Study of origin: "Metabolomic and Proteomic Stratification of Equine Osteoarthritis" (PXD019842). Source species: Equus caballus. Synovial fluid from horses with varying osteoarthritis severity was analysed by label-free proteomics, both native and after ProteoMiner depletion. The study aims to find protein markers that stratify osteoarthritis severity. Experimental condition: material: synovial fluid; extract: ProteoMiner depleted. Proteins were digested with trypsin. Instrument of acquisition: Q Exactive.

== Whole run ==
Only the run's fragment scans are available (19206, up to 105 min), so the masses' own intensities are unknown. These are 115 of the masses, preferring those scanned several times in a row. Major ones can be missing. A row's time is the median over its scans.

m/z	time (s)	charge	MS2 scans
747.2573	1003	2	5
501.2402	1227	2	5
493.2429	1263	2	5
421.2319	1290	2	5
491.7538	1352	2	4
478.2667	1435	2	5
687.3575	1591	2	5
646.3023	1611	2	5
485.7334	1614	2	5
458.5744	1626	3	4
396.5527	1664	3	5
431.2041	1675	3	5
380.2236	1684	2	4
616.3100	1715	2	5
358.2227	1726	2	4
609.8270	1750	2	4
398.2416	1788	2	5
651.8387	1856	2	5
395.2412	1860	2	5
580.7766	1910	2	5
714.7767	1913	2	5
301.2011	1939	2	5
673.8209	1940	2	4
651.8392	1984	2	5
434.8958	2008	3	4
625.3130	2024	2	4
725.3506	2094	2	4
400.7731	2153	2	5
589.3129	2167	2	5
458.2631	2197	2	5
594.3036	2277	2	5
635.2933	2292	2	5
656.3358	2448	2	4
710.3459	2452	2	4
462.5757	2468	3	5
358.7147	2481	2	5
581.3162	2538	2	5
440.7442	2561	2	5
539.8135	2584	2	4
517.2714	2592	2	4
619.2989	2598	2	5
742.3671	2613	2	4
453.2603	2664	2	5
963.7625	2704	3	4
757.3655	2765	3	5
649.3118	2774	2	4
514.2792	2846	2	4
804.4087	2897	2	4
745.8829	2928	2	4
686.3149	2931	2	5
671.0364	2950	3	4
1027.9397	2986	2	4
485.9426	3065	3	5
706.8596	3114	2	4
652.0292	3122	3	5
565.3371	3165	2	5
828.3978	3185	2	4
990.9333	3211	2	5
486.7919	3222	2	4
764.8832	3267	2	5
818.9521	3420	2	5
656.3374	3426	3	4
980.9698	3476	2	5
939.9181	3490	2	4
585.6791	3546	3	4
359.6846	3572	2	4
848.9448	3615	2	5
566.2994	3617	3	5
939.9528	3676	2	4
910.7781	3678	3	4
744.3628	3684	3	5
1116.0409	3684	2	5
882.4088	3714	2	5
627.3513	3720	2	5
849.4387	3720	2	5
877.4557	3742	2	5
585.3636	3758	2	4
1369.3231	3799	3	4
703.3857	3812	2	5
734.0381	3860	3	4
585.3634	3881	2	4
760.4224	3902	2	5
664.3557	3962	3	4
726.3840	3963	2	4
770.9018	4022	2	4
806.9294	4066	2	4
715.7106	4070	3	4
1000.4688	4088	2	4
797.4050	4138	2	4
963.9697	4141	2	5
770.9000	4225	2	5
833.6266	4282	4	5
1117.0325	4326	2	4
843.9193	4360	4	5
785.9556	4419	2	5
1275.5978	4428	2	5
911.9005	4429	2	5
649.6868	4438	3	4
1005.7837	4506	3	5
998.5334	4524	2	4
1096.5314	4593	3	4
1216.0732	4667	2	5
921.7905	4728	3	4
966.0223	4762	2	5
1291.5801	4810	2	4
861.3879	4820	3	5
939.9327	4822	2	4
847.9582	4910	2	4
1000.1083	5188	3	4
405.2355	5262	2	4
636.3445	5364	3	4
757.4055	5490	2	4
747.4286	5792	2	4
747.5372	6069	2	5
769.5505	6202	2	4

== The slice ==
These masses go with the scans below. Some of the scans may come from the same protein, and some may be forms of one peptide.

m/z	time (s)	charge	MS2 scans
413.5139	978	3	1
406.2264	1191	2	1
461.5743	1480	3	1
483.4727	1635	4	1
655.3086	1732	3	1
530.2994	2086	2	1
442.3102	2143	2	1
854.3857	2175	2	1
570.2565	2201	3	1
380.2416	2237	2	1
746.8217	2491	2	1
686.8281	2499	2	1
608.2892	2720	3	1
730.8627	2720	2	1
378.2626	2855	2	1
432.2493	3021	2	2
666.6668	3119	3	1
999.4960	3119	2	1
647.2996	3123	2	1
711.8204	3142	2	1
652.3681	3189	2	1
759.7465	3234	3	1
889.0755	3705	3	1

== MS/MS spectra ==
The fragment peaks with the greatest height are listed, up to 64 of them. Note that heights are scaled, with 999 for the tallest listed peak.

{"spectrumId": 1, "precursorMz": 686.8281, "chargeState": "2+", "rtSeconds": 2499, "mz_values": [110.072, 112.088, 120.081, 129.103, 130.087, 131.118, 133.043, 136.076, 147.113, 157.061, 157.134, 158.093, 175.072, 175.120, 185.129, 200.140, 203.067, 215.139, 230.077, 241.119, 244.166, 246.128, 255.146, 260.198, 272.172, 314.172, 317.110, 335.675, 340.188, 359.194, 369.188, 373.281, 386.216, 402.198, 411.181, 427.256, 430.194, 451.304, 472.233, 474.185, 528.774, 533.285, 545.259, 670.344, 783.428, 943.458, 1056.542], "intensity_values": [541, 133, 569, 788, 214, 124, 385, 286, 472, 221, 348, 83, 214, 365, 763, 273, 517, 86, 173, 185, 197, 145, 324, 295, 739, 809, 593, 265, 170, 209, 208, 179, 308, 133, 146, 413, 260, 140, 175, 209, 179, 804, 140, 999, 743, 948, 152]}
Ranked matches:
1) SDNLC[Carbamidomethyl]LHFNPR (0.99)
From: Galectin (A0A9L0RP68)
Explained peaks: y5 at 670.344, y7 at 943.458, y4 at 533.285, y6 at 783.428, y2 at 272.172, b3 at 317.110, immonium F at 120.081, immonium H at 110.072, b2 at 203.067, immonium C(cam) at 133.043, y1 at 175.120, y2-NH3 at 255.146, y3 at 386.216, y5++ at 335.675, b4 at 430.194, a2 at 175.072, y3-NH3 at 369.188, y8++ at 528.774, y7++ at 472.233, internal DN at 230.077, y8 at 1056.542, internal C[Carbamidomethyl]LH at 411.181, a4 at 402.198, immonium R-NH3 at 112.088, y1-NH3 at 158.093

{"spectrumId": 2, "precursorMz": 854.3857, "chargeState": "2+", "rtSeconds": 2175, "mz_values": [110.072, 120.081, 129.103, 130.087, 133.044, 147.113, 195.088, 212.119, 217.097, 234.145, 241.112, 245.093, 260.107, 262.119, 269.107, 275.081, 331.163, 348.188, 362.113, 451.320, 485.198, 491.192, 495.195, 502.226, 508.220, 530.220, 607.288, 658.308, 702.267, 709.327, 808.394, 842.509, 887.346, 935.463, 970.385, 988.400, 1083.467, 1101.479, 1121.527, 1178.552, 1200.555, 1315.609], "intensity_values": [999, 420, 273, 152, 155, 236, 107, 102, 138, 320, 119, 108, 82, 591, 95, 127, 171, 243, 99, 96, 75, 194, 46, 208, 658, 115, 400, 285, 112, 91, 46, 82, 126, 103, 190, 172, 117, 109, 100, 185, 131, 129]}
Ranked matches:
1) FNMHGDANTIVC[Carbamidomethyl]NSK (0.99)
From: Galectin (A0A9L0RP68)
Explained peaks: immonium H at 110.072, y4 at 508.220, b2 at 262.119, immonium F at 120.081, y5 at 607.288, y2 at 234.145, y12++ at 658.308, y1-H2O at 129.103, y3 at 348.188, y1 at 147.113, a4 at 502.226, y4-NH3 at 491.192, b9-H2O at 970.385, y11 at 1178.552, b9 at 988.400, y3-NH3 at 331.163, immonium C(cam) at 133.044, y1-NH3 at 130.087, b11 at 1200.555, y12 at 1315.609, internal C[Carbamidomethyl]N at 275.081, b8 at 887.346, internal MH-CO at 241.112, b10-H2O at 1083.467, b4 at 530.220, b6 at 702.267, b10 at 1101.479, b2-NH3 at 245.093, internal HG at 195.088, y8 at 935.463, y10 at 1121.527, internal C[Carbamidomethyl]NS at 362.113, internal MH at 269.107, internal VC[Carbamidomethyl] at 260.107

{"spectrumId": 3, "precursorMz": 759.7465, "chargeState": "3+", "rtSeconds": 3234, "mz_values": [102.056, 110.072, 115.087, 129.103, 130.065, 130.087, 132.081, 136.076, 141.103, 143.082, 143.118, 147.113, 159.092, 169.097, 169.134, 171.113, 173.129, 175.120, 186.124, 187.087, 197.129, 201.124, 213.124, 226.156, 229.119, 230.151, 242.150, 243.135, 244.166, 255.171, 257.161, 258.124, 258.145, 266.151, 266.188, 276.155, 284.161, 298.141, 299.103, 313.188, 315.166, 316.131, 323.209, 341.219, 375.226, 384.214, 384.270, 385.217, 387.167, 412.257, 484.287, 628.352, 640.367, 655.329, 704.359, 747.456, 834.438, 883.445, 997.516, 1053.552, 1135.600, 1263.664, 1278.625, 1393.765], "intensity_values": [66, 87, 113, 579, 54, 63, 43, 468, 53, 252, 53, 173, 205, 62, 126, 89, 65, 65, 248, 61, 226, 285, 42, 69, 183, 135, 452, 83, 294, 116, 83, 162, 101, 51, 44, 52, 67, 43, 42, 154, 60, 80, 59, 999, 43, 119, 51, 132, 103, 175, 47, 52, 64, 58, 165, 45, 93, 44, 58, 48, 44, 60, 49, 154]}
Ranked matches:
1) AAVAWEAGKPVSIEEVEVAPPK (0.90)
From: Alcohol dehydrogenase class-3 (ADH5, P19854)
Explained peaks: y3 at 341.219, y1-H2O at 129.103, b3 at 242.150, y2 at 244.166, b2 at 143.082, immonium W at 159.092, y4 at 412.257, y1 at 147.113, y13 at 1393.765, b4 at 313.188, a2 at 115.087, internal AWE at 387.167, y3++ at 171.113, internal AGK at 257.161, y2-H2O at 226.156, internal PVS at 284.161, immonium E at 102.056, y6 at 640.367, y1-NH3 at 130.087, y3-H2O at 323.209, y9 at 997.516, internal PVSIEE at 655.329, internal APP at 266.151

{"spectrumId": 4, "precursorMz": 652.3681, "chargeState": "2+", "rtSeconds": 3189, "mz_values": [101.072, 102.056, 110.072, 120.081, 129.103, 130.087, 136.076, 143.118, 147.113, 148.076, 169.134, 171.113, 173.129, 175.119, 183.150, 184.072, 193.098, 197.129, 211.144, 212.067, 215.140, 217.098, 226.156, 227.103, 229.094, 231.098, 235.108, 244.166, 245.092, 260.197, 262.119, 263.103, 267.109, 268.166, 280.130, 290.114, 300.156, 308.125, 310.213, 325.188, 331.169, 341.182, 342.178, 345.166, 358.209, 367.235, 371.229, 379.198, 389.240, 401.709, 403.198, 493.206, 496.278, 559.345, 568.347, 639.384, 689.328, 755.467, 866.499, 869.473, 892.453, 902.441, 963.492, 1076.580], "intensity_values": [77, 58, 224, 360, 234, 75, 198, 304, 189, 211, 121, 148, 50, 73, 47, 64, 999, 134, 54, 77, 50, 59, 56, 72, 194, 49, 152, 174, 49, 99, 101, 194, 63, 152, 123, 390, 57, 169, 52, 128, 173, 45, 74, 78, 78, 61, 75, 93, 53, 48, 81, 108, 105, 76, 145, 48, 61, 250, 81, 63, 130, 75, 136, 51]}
Ranked matches:
1) [Carbamidomethyl]-YSLQPVAVELK (0.70)
From: Phosphoglycerate kinase 1 (PGK1, P00559), if the peptide is right
Explained peaks: a1 at 193.098, b2-H2O at 290.114, y7 at 755.467, y1-H2O at 129.103, immonium Y at 136.076, y1 at 147.113, b2 at 308.125, internal PVA at 268.166, internal QPV at 325.188, a2 at 280.130, internal PVAVE at 496.278, y2 at 260.197, b3-H2O at 403.198, y8-NH3 at 866.499, immonium Q at 101.072, y5 at 559.345, y1-NH3 at 130.087, y3-H2O at 371.229, internal PVAV at 367.235, immonium E at 102.056, internal AVE at 300.156, y3 at 389.240

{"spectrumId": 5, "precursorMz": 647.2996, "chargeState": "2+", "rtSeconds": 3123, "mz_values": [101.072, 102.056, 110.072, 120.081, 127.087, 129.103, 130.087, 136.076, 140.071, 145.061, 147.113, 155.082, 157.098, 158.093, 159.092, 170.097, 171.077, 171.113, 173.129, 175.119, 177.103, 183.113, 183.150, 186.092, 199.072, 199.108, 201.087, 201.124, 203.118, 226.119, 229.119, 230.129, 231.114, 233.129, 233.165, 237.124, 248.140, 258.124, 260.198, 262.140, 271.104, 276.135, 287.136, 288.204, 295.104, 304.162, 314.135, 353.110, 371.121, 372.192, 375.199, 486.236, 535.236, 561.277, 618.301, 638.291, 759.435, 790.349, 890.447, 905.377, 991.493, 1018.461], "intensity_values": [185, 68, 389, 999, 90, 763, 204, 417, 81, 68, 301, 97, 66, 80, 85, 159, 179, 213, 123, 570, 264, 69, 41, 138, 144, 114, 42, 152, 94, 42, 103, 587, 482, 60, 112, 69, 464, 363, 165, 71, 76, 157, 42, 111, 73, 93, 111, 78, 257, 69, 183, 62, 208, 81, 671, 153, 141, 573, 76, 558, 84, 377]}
Ranked matches:
1) QFLDGDGWAER (0.99)
From: Calreticulin (A0A9L0RBQ7)
Explained peaks: immonium F at 120.081, y5 at 618.301, y7 at 790.349, y1 at 175.119, y8 at 905.377, a2 at 248.140, y9 at 1018.461, b2-H2O at 258.124, a1 at 101.072, y3 at 375.199, b2 at 276.135, prec-H2O++ at 638.291, internal LD-CO at 201.124, internal LD at 229.119, y2 at 304.162, immonium W at 159.092, y1-NH3 at 158.093, b3-NH3 at 372.192, immonium E at 102.056, b4-H2O at 486.236, internal AE at 201.087, y2-NH3 at 287.136

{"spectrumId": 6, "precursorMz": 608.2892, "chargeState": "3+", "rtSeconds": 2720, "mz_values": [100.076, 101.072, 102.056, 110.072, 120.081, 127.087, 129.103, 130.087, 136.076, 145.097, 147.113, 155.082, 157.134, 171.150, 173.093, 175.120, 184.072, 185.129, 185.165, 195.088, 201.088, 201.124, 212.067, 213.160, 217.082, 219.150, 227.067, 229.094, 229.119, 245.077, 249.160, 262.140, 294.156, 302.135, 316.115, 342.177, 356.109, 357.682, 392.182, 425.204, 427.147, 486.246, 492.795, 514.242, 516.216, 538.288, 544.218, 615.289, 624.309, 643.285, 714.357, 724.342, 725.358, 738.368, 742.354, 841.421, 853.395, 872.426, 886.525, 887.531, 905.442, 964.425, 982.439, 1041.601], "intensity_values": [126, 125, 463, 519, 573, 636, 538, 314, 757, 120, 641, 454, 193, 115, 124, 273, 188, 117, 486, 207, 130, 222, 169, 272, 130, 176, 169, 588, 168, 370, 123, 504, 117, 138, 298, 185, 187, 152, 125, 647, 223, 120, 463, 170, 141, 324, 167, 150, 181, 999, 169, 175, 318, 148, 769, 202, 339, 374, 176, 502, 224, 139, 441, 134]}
Ranked matches:
1) VGHGYEVVEDEALYDK (0.99)
From: Adenosine deaminase (ADA, A0A9L0SKI6)
Explained peaks: b6 at 643.285, b7 at 742.354, immonium Y at 136.076, y3 at 425.204, y1 at 147.113, a2 at 129.103, immonium H at 110.072, y2 at 262.140, immonium E at 102.056, y8 at 982.439, internal ED at 245.077, y7 at 853.395, y4 at 538.288, y1-NH3 at 130.087, internal DEA at 316.115, internal EV-CO at 201.124, internal GH at 195.088, b8 at 841.421, internal AL-CO at 157.134, b7-H2O at 724.342, b5 at 514.242, a7 at 714.357, internal ED-H2O at 227.067, internal EV at 229.119, a6 at 615.289, y6 at 738.368, y8-H2O at 964.425, internal EA at 201.088, internal ED-CO at 217.082, internal YEV at 392.182, internal EA-CO at 173.093, a5 at 486.246, internal AL at 185.129, b3 at 294.156

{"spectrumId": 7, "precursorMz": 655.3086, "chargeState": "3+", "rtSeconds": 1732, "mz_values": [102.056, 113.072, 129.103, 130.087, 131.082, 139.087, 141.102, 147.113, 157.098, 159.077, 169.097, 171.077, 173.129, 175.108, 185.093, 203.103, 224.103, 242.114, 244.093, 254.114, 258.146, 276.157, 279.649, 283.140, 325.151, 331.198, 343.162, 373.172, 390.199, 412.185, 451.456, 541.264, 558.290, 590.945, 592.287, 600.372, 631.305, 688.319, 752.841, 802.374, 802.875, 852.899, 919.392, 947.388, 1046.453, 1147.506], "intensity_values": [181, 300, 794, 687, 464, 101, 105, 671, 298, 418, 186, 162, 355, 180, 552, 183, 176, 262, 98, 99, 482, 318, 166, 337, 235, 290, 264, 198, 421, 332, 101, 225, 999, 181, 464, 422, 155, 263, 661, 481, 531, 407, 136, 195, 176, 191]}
Ranked matches:
1) ASTTVEDRVC[Carbamidomethyl]ESAPANEK (0.99)
From: Golgi reassembly stacking protein 2 (GORASP2, F7BBI4)
Explained peaks: y5 at 558.290, y1-H2O at 129.103, y1-NH3 at 130.087, y1 at 147.113, y13++ at 752.841, internal TT-H2O at 185.093, y14++ isotope at 802.875, y2-H2O at 258.146, y14++ at 802.374, a2 at 131.082, y3 at 390.199, b2 at 159.077, y15++ at 852.899, internal PAN at 283.140, internal PANE at 412.185, y2 at 276.157, b4-H2O at 343.162, y12++ at 688.319, b3-H2O at 242.114, y5-NH3 at 541.264, y3-NH3 at 373.172, internal AP at 169.097, internal TT at 203.103, immonium E at 102.056, internal TT-CO at 175.108, y5++ at 279.649, internal AP-CO at 141.102, internal NE at 244.093

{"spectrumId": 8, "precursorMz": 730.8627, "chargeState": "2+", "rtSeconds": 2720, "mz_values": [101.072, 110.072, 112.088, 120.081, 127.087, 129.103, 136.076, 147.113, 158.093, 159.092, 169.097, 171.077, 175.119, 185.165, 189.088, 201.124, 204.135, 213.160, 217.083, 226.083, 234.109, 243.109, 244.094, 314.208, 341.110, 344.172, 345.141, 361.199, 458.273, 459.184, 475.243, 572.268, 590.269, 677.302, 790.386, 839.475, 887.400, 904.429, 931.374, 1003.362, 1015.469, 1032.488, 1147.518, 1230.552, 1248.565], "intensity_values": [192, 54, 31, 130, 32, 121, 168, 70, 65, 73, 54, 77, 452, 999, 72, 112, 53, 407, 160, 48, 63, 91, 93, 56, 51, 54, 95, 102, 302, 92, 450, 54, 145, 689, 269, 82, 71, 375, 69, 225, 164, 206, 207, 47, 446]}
Ranked matches:
1) LVTDQNISDNWR (0.99)
From: Low molecular weight phosphotyrosine protein phosphatase (ACP1, F6RLF4)
Explained peaks: a2 at 185.165, y5 at 677.302, y1 at 175.119, y3 at 475.243, y10 at 1248.565, b2 at 213.160, y7 at 904.429, y6 at 790.386, y9 at 1147.518, y8 at 1032.488, immonium Q at 101.072, y8-NH3 at 1015.469, internal TD at 217.083, y4 at 590.269, internal VT at 201.124, y2 at 361.199, internal TDQ at 345.141, internal DQ at 244.094, internal TDQN at 459.184, internal QN at 243.109, immonium W at 159.092, internal TD-CO at 189.088, y7-NH3 at 887.400, y1-NH3 at 158.093, b3 at 314.208, y2-NH3 at 344.172, y10-H2O at 1230.552, immonium R-NH3 at 112.088

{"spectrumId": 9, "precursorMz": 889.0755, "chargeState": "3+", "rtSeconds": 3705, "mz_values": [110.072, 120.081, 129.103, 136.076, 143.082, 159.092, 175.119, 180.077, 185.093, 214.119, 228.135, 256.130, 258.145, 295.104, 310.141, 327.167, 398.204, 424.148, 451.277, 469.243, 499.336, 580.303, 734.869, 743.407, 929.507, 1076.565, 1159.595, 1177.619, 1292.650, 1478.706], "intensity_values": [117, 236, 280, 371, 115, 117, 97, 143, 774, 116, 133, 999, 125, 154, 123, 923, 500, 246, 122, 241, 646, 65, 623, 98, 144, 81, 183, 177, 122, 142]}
Ranked matches:
1) [Acetyl]-AAAAAAAGDSDSWDADTFSVEDPVRK (0.90)
From: Eukaryotic translation initiation factor 3 30 kDa subunit (A0A3Q2GWK9)
Explained peaks: b3 at 256.130, b4 at 327.167, b2 at 185.093, y4 at 499.336, b5 at 398.204, y1-H2O at 129.103, b6 at 469.243, immonium F at 120.081, y10 at 1177.619, y8 at 929.507, y13 at 1478.706, a3 at 228.135, y11 at 1292.650, immonium W at 159.092, internal AAA at 214.119, internal AA at 143.082, y6 at 743.407

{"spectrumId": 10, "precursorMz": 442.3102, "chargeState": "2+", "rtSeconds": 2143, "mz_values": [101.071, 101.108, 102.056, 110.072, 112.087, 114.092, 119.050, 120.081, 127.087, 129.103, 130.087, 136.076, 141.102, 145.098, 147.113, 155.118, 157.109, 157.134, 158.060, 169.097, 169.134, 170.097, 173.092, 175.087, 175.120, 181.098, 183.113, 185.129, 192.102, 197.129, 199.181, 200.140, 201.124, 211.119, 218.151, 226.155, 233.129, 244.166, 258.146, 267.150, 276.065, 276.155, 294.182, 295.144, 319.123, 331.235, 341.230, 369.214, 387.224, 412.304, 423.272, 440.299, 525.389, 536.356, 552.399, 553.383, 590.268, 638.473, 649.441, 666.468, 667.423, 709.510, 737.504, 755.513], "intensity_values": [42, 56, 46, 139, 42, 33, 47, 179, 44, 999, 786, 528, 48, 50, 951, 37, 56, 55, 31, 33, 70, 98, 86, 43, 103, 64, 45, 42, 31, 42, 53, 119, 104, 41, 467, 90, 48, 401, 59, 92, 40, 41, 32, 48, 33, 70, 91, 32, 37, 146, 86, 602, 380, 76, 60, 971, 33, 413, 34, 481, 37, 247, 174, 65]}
Ranked matches:
1) RALVILAK (0.95)
From: protein deglycase (PARK7, F6WPB4)
Explained peaks: y1-H2O at 129.103, b5 at 553.383, y1 at 147.113, y1-NH3 at 130.087, b4 at 440.299, b6 at 666.468, y2 at 218.151, a6 at 638.473, a5 at 525.389, a7 at 709.510, b7 at 737.504, a4 at 412.304, y2-H2O at 200.140, y2-NH3 at 201.124, b3 at 341.230, b4-NH3 at 423.272, b5-NH3 at 536.356, y3 at 331.235, immonium K at 101.108, internal AL-CO at 157.134, internal AL at 185.129, immonium R-NH3 at 112.087, b2-NH3 at 211.119, b6-NH3 at 649.441

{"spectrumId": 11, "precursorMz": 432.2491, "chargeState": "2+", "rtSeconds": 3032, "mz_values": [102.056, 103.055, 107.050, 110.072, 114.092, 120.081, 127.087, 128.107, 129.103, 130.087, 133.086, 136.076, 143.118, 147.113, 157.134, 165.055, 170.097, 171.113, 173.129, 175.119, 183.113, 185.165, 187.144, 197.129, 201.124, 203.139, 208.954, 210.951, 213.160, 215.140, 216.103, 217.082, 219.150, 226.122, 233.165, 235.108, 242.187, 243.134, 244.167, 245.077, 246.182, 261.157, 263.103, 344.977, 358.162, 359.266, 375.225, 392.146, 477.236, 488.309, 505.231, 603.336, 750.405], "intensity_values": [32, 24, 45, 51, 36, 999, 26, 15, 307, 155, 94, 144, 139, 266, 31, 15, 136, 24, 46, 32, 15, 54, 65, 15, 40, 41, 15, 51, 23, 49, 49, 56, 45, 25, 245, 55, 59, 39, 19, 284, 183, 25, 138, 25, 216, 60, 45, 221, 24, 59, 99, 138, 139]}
Ranked matches:
1) LFDELVK (0.99)
From: Adenosine kinase (A0A9R1SKR4)
Explained peaks: immonium F at 120.081, y1-H2O at 129.103, internal DE at 245.077, y1 at 147.113, a2 at 233.165, internal FDE at 392.146, internal DEL at 358.162, y2 at 246.182, y1-NH3 at 130.087, y6 at 750.405, internal FD at 263.103, y5 at 603.336, b4 at 505.231, y3 at 359.266, y4 at 488.309, internal DE-CO at 217.082, internal FD-CO at 235.108, internal LV-CO at 185.165, internal EL-CO at 215.140, internal EL at 243.134, immonium E at 102.056, b2 at 261.157, a4 at 477.236, internal LV at 213.160

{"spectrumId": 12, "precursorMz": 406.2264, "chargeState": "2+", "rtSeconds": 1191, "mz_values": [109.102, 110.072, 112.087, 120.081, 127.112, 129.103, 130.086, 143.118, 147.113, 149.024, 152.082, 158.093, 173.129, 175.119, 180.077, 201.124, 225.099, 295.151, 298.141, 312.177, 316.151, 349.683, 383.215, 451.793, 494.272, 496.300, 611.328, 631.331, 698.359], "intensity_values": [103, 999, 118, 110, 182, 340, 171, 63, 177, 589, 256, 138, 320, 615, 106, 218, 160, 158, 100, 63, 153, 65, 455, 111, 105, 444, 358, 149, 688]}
Ranked matches:
1) LSDIAHR (0.99)
From: Fructose-bisphosphate aldolase (ALDOA, A0A3Q2L254)
Explained peaks: immonium H at 110.072, y6 at 698.359, y1 at 175.119, y3 at 383.215, y4 at 496.300, y5 at 611.328, a2 at 173.129, b2 at 201.124, y2-NH3 at 295.151, b3 at 316.151, y1-NH3 at 158.093, immonium R-NH3 at 112.087, b3-H2O at 298.141, y6++ at 349.683, y2 at 312.177

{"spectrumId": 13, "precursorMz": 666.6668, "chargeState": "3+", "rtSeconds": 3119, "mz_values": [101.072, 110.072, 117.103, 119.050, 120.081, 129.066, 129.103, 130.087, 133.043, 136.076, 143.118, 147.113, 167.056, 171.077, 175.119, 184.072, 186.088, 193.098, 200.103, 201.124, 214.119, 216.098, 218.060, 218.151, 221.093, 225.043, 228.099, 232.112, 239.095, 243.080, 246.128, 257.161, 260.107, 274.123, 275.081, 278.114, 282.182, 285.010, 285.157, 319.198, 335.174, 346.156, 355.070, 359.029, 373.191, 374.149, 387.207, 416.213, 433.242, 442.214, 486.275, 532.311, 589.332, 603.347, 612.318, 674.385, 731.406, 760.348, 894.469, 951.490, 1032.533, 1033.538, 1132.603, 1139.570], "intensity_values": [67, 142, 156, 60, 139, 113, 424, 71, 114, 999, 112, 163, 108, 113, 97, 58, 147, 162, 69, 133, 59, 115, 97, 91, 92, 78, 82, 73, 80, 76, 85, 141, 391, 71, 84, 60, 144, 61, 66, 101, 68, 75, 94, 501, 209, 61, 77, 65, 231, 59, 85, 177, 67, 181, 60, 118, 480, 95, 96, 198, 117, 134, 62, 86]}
Ranked matches:
1) VC[Carbamidomethyl]LLGC[Carbamidomethyl]GVSTGYGAAVNTAK (0.99)
From: Alcohol dehydrogenase class-3 (ADH5, P19854)
Explained peaks: immonium Y at 136.076, y8 at 731.406, y1-H2O at 129.103, b2 at 260.107, y4 at 433.242, b3 at 373.191, y10 at 951.490, y6 at 603.347, y5 at 532.311, y1 at 147.113, internal GY-CO at 193.098, y2-NH3 at 201.124, y7 at 674.385, internal NT at 216.098, immonium C(cam) at 133.043, internal GA at 129.066, y3 at 319.198, internal GC[Carbamidomethyl] at 218.060, y9 at 894.469, b7 at 760.348, internal GY at 221.093, y2 at 218.151, y12 at 1139.570, b4 at 486.275, internal C[Carbamidomethyl]L-CO at 246.128, internal GC[Carbamidomethyl]G at 275.081, internal C[Carbamidomethyl]LL at 387.207, a2 at 232.112, internal C[Carbamidomethyl]L at 274.123, y1-NH3 at 130.087, internal GAA at 200.103, internal GA-CO at 101.072, internal AVN at 285.157, y4-NH3 at 416.213, internal GC[Carbamidomethyl]GV at 374.149, internal GYG at 278.114, internal VN at 214.119

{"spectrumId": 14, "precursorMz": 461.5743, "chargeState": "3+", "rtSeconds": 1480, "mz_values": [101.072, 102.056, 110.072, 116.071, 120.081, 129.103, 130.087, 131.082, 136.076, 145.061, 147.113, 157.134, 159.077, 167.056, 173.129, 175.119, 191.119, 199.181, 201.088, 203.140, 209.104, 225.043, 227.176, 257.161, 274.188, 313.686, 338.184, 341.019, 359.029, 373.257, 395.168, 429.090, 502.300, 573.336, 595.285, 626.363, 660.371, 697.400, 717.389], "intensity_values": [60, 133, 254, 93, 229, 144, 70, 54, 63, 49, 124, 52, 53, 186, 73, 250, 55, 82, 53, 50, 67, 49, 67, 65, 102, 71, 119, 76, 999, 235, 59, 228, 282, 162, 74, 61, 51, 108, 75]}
Ranked matches:
1) TVHAGEAGSAEVVR (0.99)
From: Adenosine deaminase (ADA, A0A9L0SKI6)
Explained peaks: y4 at 502.300, immonium H at 110.072, y1 at 175.119, y3 at 373.257, y5 at 573.336, immonium E at 102.056, b3 at 338.184, y2 at 274.188, y7 at 717.389, b6 at 595.285, a2 at 173.129, y2-NH3 at 257.161, internal HAGE at 395.168, y6 at 660.371

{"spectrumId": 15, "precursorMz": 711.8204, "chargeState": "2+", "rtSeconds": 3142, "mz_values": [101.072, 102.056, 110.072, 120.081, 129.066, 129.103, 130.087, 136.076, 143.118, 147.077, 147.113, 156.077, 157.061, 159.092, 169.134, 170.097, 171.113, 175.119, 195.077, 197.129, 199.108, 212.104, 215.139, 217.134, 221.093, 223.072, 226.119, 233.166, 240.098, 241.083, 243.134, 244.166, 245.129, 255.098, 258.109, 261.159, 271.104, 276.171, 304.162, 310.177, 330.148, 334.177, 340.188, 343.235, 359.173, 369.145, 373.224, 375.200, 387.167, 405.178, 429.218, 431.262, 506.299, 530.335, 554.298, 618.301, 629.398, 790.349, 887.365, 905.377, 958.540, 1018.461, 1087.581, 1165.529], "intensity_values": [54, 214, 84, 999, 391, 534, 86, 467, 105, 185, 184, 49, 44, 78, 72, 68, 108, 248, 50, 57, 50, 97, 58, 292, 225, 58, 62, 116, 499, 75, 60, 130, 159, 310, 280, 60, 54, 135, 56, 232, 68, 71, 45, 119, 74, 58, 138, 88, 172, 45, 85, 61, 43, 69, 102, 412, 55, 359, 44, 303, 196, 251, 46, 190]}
Compared with scan 5, the neutral mass is about 129.04 Da heavier. Recurring here: scan 5's y1, y2, y3, y5, y7, y8 and y9. Shifted by that mass: scan 5's b2 to 405.178 (b3 here).
Ranked matches:
1) EQFLDGDGWAER (0.99)
From: Calreticulin (A0A9L0RBQ7)
Explained peaks: immonium F at 120.081, b2-H2O at 240.098, y5 at 618.301, y7 at 790.349, y8 at 905.377, b2 at 258.109, y9 at 1018.461, y1 at 175.119, a1 at 102.056, y10 at 1165.529, b3-H2O at 387.167, internal FL-CO at 233.166, y3 at 375.200, immonium W at 159.092, b2-NH3 at 241.083, internal FL at 261.159, y2 at 304.162, immonium Q at 101.072, b3 at 405.178, y8-H2O at 887.365
Probable second peptide in the scan: YGIEPTMVVQGVK (2+, m/z 710.88): y1 at 147.113, b2 at 221.093, b3 at 334.177, y4 at 431.262, y5 at 530.335, y6 at 629.398, y9 at 958.540, y10 at 1087.581

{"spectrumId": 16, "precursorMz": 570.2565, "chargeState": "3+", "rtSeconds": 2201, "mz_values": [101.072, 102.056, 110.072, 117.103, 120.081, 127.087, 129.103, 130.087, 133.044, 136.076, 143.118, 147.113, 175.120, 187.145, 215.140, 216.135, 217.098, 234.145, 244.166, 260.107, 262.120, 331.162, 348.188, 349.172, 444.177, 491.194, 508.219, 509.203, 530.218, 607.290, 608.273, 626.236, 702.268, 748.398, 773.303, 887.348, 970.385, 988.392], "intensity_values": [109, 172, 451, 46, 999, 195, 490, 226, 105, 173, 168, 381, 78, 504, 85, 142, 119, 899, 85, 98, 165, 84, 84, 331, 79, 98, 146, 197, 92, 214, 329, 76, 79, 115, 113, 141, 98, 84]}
Compared with scan 2, this peptide measures about 0.99 Da heavier. Shared peaks include that scan's b2, b4, b6, b8, b9, y1 and y2. Shifted by that mass: that scan's y3 to 349.172, y4 to 509.203, y5 to 608.273.
Ranked matches:
1) FNMHGDANTIVC[Carbamidomethyl]N[Deamidated]SK (0.95)
From: Galectin (A0A9L0RP68)
Explained peaks: immonium F at 120.081, y2 at 234.145, internal TI-CO at 187.145, y1-H2O at 129.103, immonium H at 110.072, y1 at 147.113, y3 at 349.172, y5 at 608.273, y1-NH3 at 130.087, y4 at 509.203, b2 at 262.120, y2-H2O at 216.135, b8 at 887.348, b7 at 773.303, immonium C(cam) at 133.044, y4-H2O at 491.194, internal VC[Carbamidomethyl] at 260.107, b9-H2O at 970.385, b4 at 530.218, internal TI at 215.140, y3-H2O at 331.162, b9 at 988.392, b6 at 702.268, b8++ at 444.177

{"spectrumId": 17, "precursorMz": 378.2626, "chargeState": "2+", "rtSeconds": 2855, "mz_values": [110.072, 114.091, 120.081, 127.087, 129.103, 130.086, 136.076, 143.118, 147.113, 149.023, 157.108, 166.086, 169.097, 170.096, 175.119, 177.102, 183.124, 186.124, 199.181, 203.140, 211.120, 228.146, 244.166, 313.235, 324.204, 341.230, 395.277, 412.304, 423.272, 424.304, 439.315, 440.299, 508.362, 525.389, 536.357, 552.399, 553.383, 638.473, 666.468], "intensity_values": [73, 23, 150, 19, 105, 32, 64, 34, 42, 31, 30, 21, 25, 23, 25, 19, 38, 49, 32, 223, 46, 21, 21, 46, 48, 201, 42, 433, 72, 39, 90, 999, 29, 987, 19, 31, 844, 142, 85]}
Relative to scan 10, this peptide measures about 128.10 Da lighter. Recurring here: scan 10's b3, b4, b5 and b6. Moved by the same mass: that scan's y3 to 203.140 (y2 here).
Ranked matches:
1) RALVILA (0.98)
From: protein deglycase (PARK7, F6WPB4)
Explained peaks: b4 at 440.299, a5 at 525.389, b5 at 553.383, a4 at 412.304, y2 at 203.140, b3 at 341.230, a6 at 638.473, b6 at 666.468, b4-NH3 at 423.272, b3-NH3 at 324.204, b2-NH3 at 211.120, a3 at 313.235, b2 at 228.146, b5-NH3 at 536.357

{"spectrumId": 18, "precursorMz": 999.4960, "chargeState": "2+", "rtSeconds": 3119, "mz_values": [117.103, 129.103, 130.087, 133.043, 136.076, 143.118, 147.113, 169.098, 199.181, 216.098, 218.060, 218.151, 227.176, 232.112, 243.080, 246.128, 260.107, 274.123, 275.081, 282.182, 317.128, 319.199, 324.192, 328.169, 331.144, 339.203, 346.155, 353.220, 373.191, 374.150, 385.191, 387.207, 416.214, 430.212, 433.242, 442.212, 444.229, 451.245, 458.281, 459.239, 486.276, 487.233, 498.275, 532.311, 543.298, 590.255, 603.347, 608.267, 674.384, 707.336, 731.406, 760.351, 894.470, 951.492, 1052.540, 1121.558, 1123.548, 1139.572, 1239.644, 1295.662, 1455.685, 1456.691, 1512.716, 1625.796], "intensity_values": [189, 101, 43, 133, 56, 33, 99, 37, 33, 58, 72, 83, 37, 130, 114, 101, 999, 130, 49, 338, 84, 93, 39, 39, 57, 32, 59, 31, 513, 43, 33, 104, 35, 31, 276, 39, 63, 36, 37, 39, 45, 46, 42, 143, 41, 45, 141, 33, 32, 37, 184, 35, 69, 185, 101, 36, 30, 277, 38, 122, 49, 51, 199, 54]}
The same neutral mass as scan 13, at another charge and at about the same time. Shared peaks include scan 13's y4, y5, y6, y7, y8, y9, y10 and y12.
Ranked matches:
1) VC[Carbamidomethyl]LLGC[Carbamidomethyl]GVSTGYGAAVNTAK (0.99)
From: Alcohol dehydrogenase class-3 (ADH5, P19854)
Explained peaks: b2 at 260.107, b3 at 373.191, y12 at 1139.572, y4 at 433.242, y16 at 1512.716, y10 at 951.492, y8 at 731.406, y5 at 532.311, y6 at 603.347, immonium C(cam) at 133.043, a2 at 232.112, internal C[Carbamidomethyl]L at 274.123, y14 at 1295.662, internal C[Carbamidomethyl]LL at 387.207, y1-H2O at 129.103, y11 at 1052.540, internal C[Carbamidomethyl]L-CO at 246.128, y1 at 147.113, y3 at 319.199, internal C[Carbamidomethyl]GV at 317.128, y2 at 218.151, internal GC[Carbamidomethyl] at 218.060, y9 at 894.470, internal C[Carbamidomethyl]LLG at 444.229, internal NT at 216.098, internal LGC[Carbamidomethyl] at 331.144, immonium Y at 136.076, y17 at 1625.796, y15 isotope at 1456.691, y15 at 1455.685, internal GC[Carbamidomethyl]G at 275.081, b4 at 486.276, y1-NH3 at 130.087, internal GC[Carbamidomethyl]GV at 374.150, b5 at 543.298, internal LL at 227.176, a4 at 458.281, y12-H2O at 1121.558, b7 at 760.351, y4-NH3 at 416.214, internal LL-CO at 199.181, y7 at 674.384

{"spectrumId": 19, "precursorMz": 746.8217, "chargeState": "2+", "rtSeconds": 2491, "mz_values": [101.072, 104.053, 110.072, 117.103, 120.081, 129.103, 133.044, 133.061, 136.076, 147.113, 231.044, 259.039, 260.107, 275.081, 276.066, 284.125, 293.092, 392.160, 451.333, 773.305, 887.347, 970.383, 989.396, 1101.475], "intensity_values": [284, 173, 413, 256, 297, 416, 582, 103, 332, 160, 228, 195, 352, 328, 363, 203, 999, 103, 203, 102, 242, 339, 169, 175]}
Compared with scan 2, this peptide measures about 215.13 Da lighter. Recurring here: scan 2's b8 and b10. Moved by the same mass: scan 2's y3 to 133.061 (y1 here), y4 to 293.092 (y2 here), y5 to 392.160 (y3 here).
Ranked matches:
1) FNMHGDANTIVC[Carbamidomethyl]N (0.90)
From: Galectin (A0A9L0RP68)
Explained peaks: y2 at 293.092, immonium C(cam) at 133.044, immonium H at 110.072, y2-NH3 at 276.066, internal VC[Carbamidomethyl] at 260.107, b9-H2O at 970.383, y2-H2O at 275.081, immonium F at 120.081, b8 at 887.347, b10 at 1101.475, immonium M at 104.053, y1 at 133.061, y3 at 392.160, b7 at 773.305

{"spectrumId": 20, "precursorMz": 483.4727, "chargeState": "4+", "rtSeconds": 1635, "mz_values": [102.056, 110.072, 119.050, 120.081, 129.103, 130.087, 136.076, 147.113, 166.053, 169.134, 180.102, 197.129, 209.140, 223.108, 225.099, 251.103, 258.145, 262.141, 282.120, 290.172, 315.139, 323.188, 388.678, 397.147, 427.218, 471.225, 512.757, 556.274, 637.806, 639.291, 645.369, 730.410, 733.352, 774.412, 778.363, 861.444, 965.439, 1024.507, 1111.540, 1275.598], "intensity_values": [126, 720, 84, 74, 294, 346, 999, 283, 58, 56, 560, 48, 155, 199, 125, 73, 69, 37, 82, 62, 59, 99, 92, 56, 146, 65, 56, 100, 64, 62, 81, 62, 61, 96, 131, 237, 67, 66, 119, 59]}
Ranked matches:
1) IM[Oxidation]N[Deamidated]GSHYSYSENRVEK (0.90)
From: protein deglycase (PARK7, F6WPB4)
Explained peaks: immonium Y at 136.076, immonium H at 110.072, y1-NH3 at 130.087, y1-H2O at 129.103, y1 at 147.113, y7 at 861.444, internal YS-CO at 223.108, y13++ at 778.363, immonium E at 102.056, internal SH at 225.099, y9 at 1111.540, y9++ at 556.274, y5++ at 323.188, y6 at 774.412, internal GSH at 282.120, y5 at 645.369, internal YS at 251.103, y2-H2O at 258.145, y8 at 1024.507, y11+++ at 471.225, y10++ at 637.806, internal N[Deamidated]GSH at 397.147, y8++ at 512.757, b2-CH4SO at 197.129

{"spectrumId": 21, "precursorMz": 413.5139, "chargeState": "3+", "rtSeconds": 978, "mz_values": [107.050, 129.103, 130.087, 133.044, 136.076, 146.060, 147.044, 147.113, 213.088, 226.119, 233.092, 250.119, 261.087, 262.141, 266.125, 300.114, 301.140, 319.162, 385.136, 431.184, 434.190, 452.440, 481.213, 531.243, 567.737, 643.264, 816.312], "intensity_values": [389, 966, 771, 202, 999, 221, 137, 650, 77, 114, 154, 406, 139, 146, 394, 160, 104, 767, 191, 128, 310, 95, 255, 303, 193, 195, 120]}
Ranked matches:
1) NYC[Carbamidomethyl]RNPDGDK (0.99)
From: Plasminogen (PLG, A0A9L0SQ87)
Explained peaks: immonium Y at 136.076, y1-H2O at 129.103, y1-NH3 at 130.087, y3 at 319.162, y1 at 147.113, a2 at 250.119, y5++ at 266.125, y4 at 434.190, y5 at 531.243, y8++ at 481.213, immonium C(cam) at 133.044, internal PDGD at 385.136, y2 at 262.141, b2-NH3 at 261.087, internal C[Carbamidomethyl]RN at 431.184, internal PD at 213.088

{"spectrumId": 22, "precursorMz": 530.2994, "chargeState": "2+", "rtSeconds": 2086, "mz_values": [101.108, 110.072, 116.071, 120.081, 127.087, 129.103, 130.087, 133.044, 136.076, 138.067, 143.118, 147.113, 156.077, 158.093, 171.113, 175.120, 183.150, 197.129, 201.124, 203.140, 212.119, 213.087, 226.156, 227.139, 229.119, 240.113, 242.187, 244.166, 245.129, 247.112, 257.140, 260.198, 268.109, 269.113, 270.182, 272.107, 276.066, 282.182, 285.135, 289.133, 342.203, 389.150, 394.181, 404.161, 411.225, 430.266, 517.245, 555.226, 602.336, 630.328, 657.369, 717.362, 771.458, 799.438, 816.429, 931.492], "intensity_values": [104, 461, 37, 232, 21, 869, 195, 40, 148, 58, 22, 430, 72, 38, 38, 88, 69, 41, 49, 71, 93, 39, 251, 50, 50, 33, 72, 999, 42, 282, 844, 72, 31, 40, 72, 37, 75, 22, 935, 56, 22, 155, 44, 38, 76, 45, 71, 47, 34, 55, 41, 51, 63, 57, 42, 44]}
Ranked matches:
1) KC[Carbamidomethyl]DLISVPK (0.99)
From: Coronin (CORO1C, A0A3Q2IEP2)
Explained peaks: y2 at 244.166, y1-H2O at 129.103, y1 at 147.113, y2-H2O at 226.156, y1-NH3 at 130.087, internal C[Carbamidomethyl]DL at 389.150, a1 at 101.108, b4 at 517.245, y7 at 771.458, b2 at 289.133, b5 at 630.328, b6 at 717.362, y2-NH3 at 227.139, y4 at 430.266, y8 at 931.492, b7 at 816.429, immonium C(cam) at 133.044, b3 at 404.161, b2-NH3 at 272.107, a5 at 602.336, internal DLI at 342.203

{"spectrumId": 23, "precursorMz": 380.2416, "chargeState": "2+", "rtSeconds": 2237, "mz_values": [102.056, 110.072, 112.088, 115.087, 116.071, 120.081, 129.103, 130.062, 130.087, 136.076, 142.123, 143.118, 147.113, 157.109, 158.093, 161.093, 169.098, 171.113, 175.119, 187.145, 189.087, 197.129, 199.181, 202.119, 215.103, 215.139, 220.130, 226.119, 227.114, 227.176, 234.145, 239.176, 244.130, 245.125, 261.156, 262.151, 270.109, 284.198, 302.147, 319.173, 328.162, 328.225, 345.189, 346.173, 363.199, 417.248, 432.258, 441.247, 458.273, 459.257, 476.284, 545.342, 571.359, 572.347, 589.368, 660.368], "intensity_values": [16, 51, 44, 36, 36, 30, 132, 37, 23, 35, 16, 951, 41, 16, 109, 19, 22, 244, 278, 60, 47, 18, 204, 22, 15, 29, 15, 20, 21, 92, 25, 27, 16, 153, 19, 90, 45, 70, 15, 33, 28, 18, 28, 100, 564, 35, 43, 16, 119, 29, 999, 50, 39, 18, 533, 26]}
Ranked matches:
1) GLILTSR (0.99)
From: protein deglycase (PARK7, F6WPB4)
Explained peaks: y4 at 476.284, a2 at 143.118, y3 at 363.199, y5 at 589.368, y1 at 175.119, b2 at 171.113, internal LI-CO at 199.181, y2-NH3 at 245.125, y4-H2O at 458.273, y1-NH3 at 158.093, y3-NH3 at 346.173, internal LI at 227.176, y2 at 262.151, b3 at 284.198, internal LT-CO at 187.145, internal TS at 189.087, immonium R-NH3 at 112.088, y5-H2O at 571.359, y4-NH3 at 459.257, internal LT at 215.139, y3-H2O at 345.189, internal TS-CO at 161.093, y5-NH3 at 572.347, internal ILT at 328.225, internal LT-H2O at 197.129, y1-H2O at 157.109

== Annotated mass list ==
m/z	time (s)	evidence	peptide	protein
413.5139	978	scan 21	NYC[Carbamidomethyl]RNPDGDK	PLG
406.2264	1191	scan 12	LSDIAHR	ALDOA
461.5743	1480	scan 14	TVHAGEAGSAEVVR	ADA
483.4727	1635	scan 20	IM[Oxidation]N[Deamidated]GSHYSYSENRVEK	PARK7
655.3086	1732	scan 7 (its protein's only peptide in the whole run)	ASTTVEDRVC[Carbamidomethyl]ESAPANEK	GORASP2 (rests on one peptide)
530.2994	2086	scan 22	KC[Carbamidomethyl]DLISVPK	CORO1C
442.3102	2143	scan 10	RALVILAK	PARK7
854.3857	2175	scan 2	FNMHGDANTIVC[Carbamidomethyl]NSK	Galectin (A0A9L0RP68)
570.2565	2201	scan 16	FNMHGDANTIVC[Carbamidomethyl]N[Deamidated]SK	Galectin (A0A9L0RP68)
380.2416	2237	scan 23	GLILTSR	PARK7
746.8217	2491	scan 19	FNMHGDANTIVC[Carbamidomethyl]N	Galectin (A0A9L0RP68)
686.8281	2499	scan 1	SDNLC[Carbamidomethyl]LHFNPR	Galectin (A0A9L0RP68)
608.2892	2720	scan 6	VGHGYEVVEDEALYDK	ADA
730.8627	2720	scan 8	LVTDQNISDNWR	ACP1
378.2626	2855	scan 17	RALVILA	PARK7
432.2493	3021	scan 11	LFDELVK	Adenosine kinase (A0A9R1SKR4)
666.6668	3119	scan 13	VC[Carbamidomethyl]LLGC[Carbamidomethyl]GVSTGYGAAVNTAK	ADH5
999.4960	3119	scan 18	VC[Carbamidomethyl]LLGC[Carbamidomethyl]GVSTGYGAAVNTAK	ADH5
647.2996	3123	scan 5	QFLDGDGWAER	Calreticulin (A0A9L0RBQ7)
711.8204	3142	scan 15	EQFLDGDGWAER	Calreticulin (A0A9L0RBQ7)
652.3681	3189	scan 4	[Carbamidomethyl]-YSLQPVAVELK (uncertain)	PGK1, if the peptide is right
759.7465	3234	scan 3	AAVAWEAGKPVSIEEVEVAPPK	ADH5
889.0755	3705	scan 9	[Acetyl]-AAAAAAAGDSDSWDADTFSVEDPVRK	Eukaryotic translation initiation factor 3 30 kDa subunit (A0A3Q2GWK9)

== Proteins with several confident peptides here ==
- Scans 1, 2, 16 and 19: 3 peptides of Galectin (A0A9L0RP68). These scans cover residues 39-64 of its 149 residues.
- Scans 3, 13 and 18: 2 peptides of Alcohol dehydrogenase class-3 (ADH5, P19854). These scans cover residues 10-31 and 169-188 of its 374 residues.
- Scans 5 and 15: 2 peptides of Calreticulin (A0A9L0RBQ7). These scans cover residues 25-36 of its 412 residues.
- Scans 6 and 14: 2 peptides of Adenosine deaminase (ADA, A0A9L0SKI6). These scans cover residues 212-225 and 236-251 of its 427 residues.
- Scans 10, 17, 20 and 23: 4 peptides of protein deglycase (PARK7, F6WPB4). These scans cover residues 5-12, 152-167 and 169-175 of its 208 residues.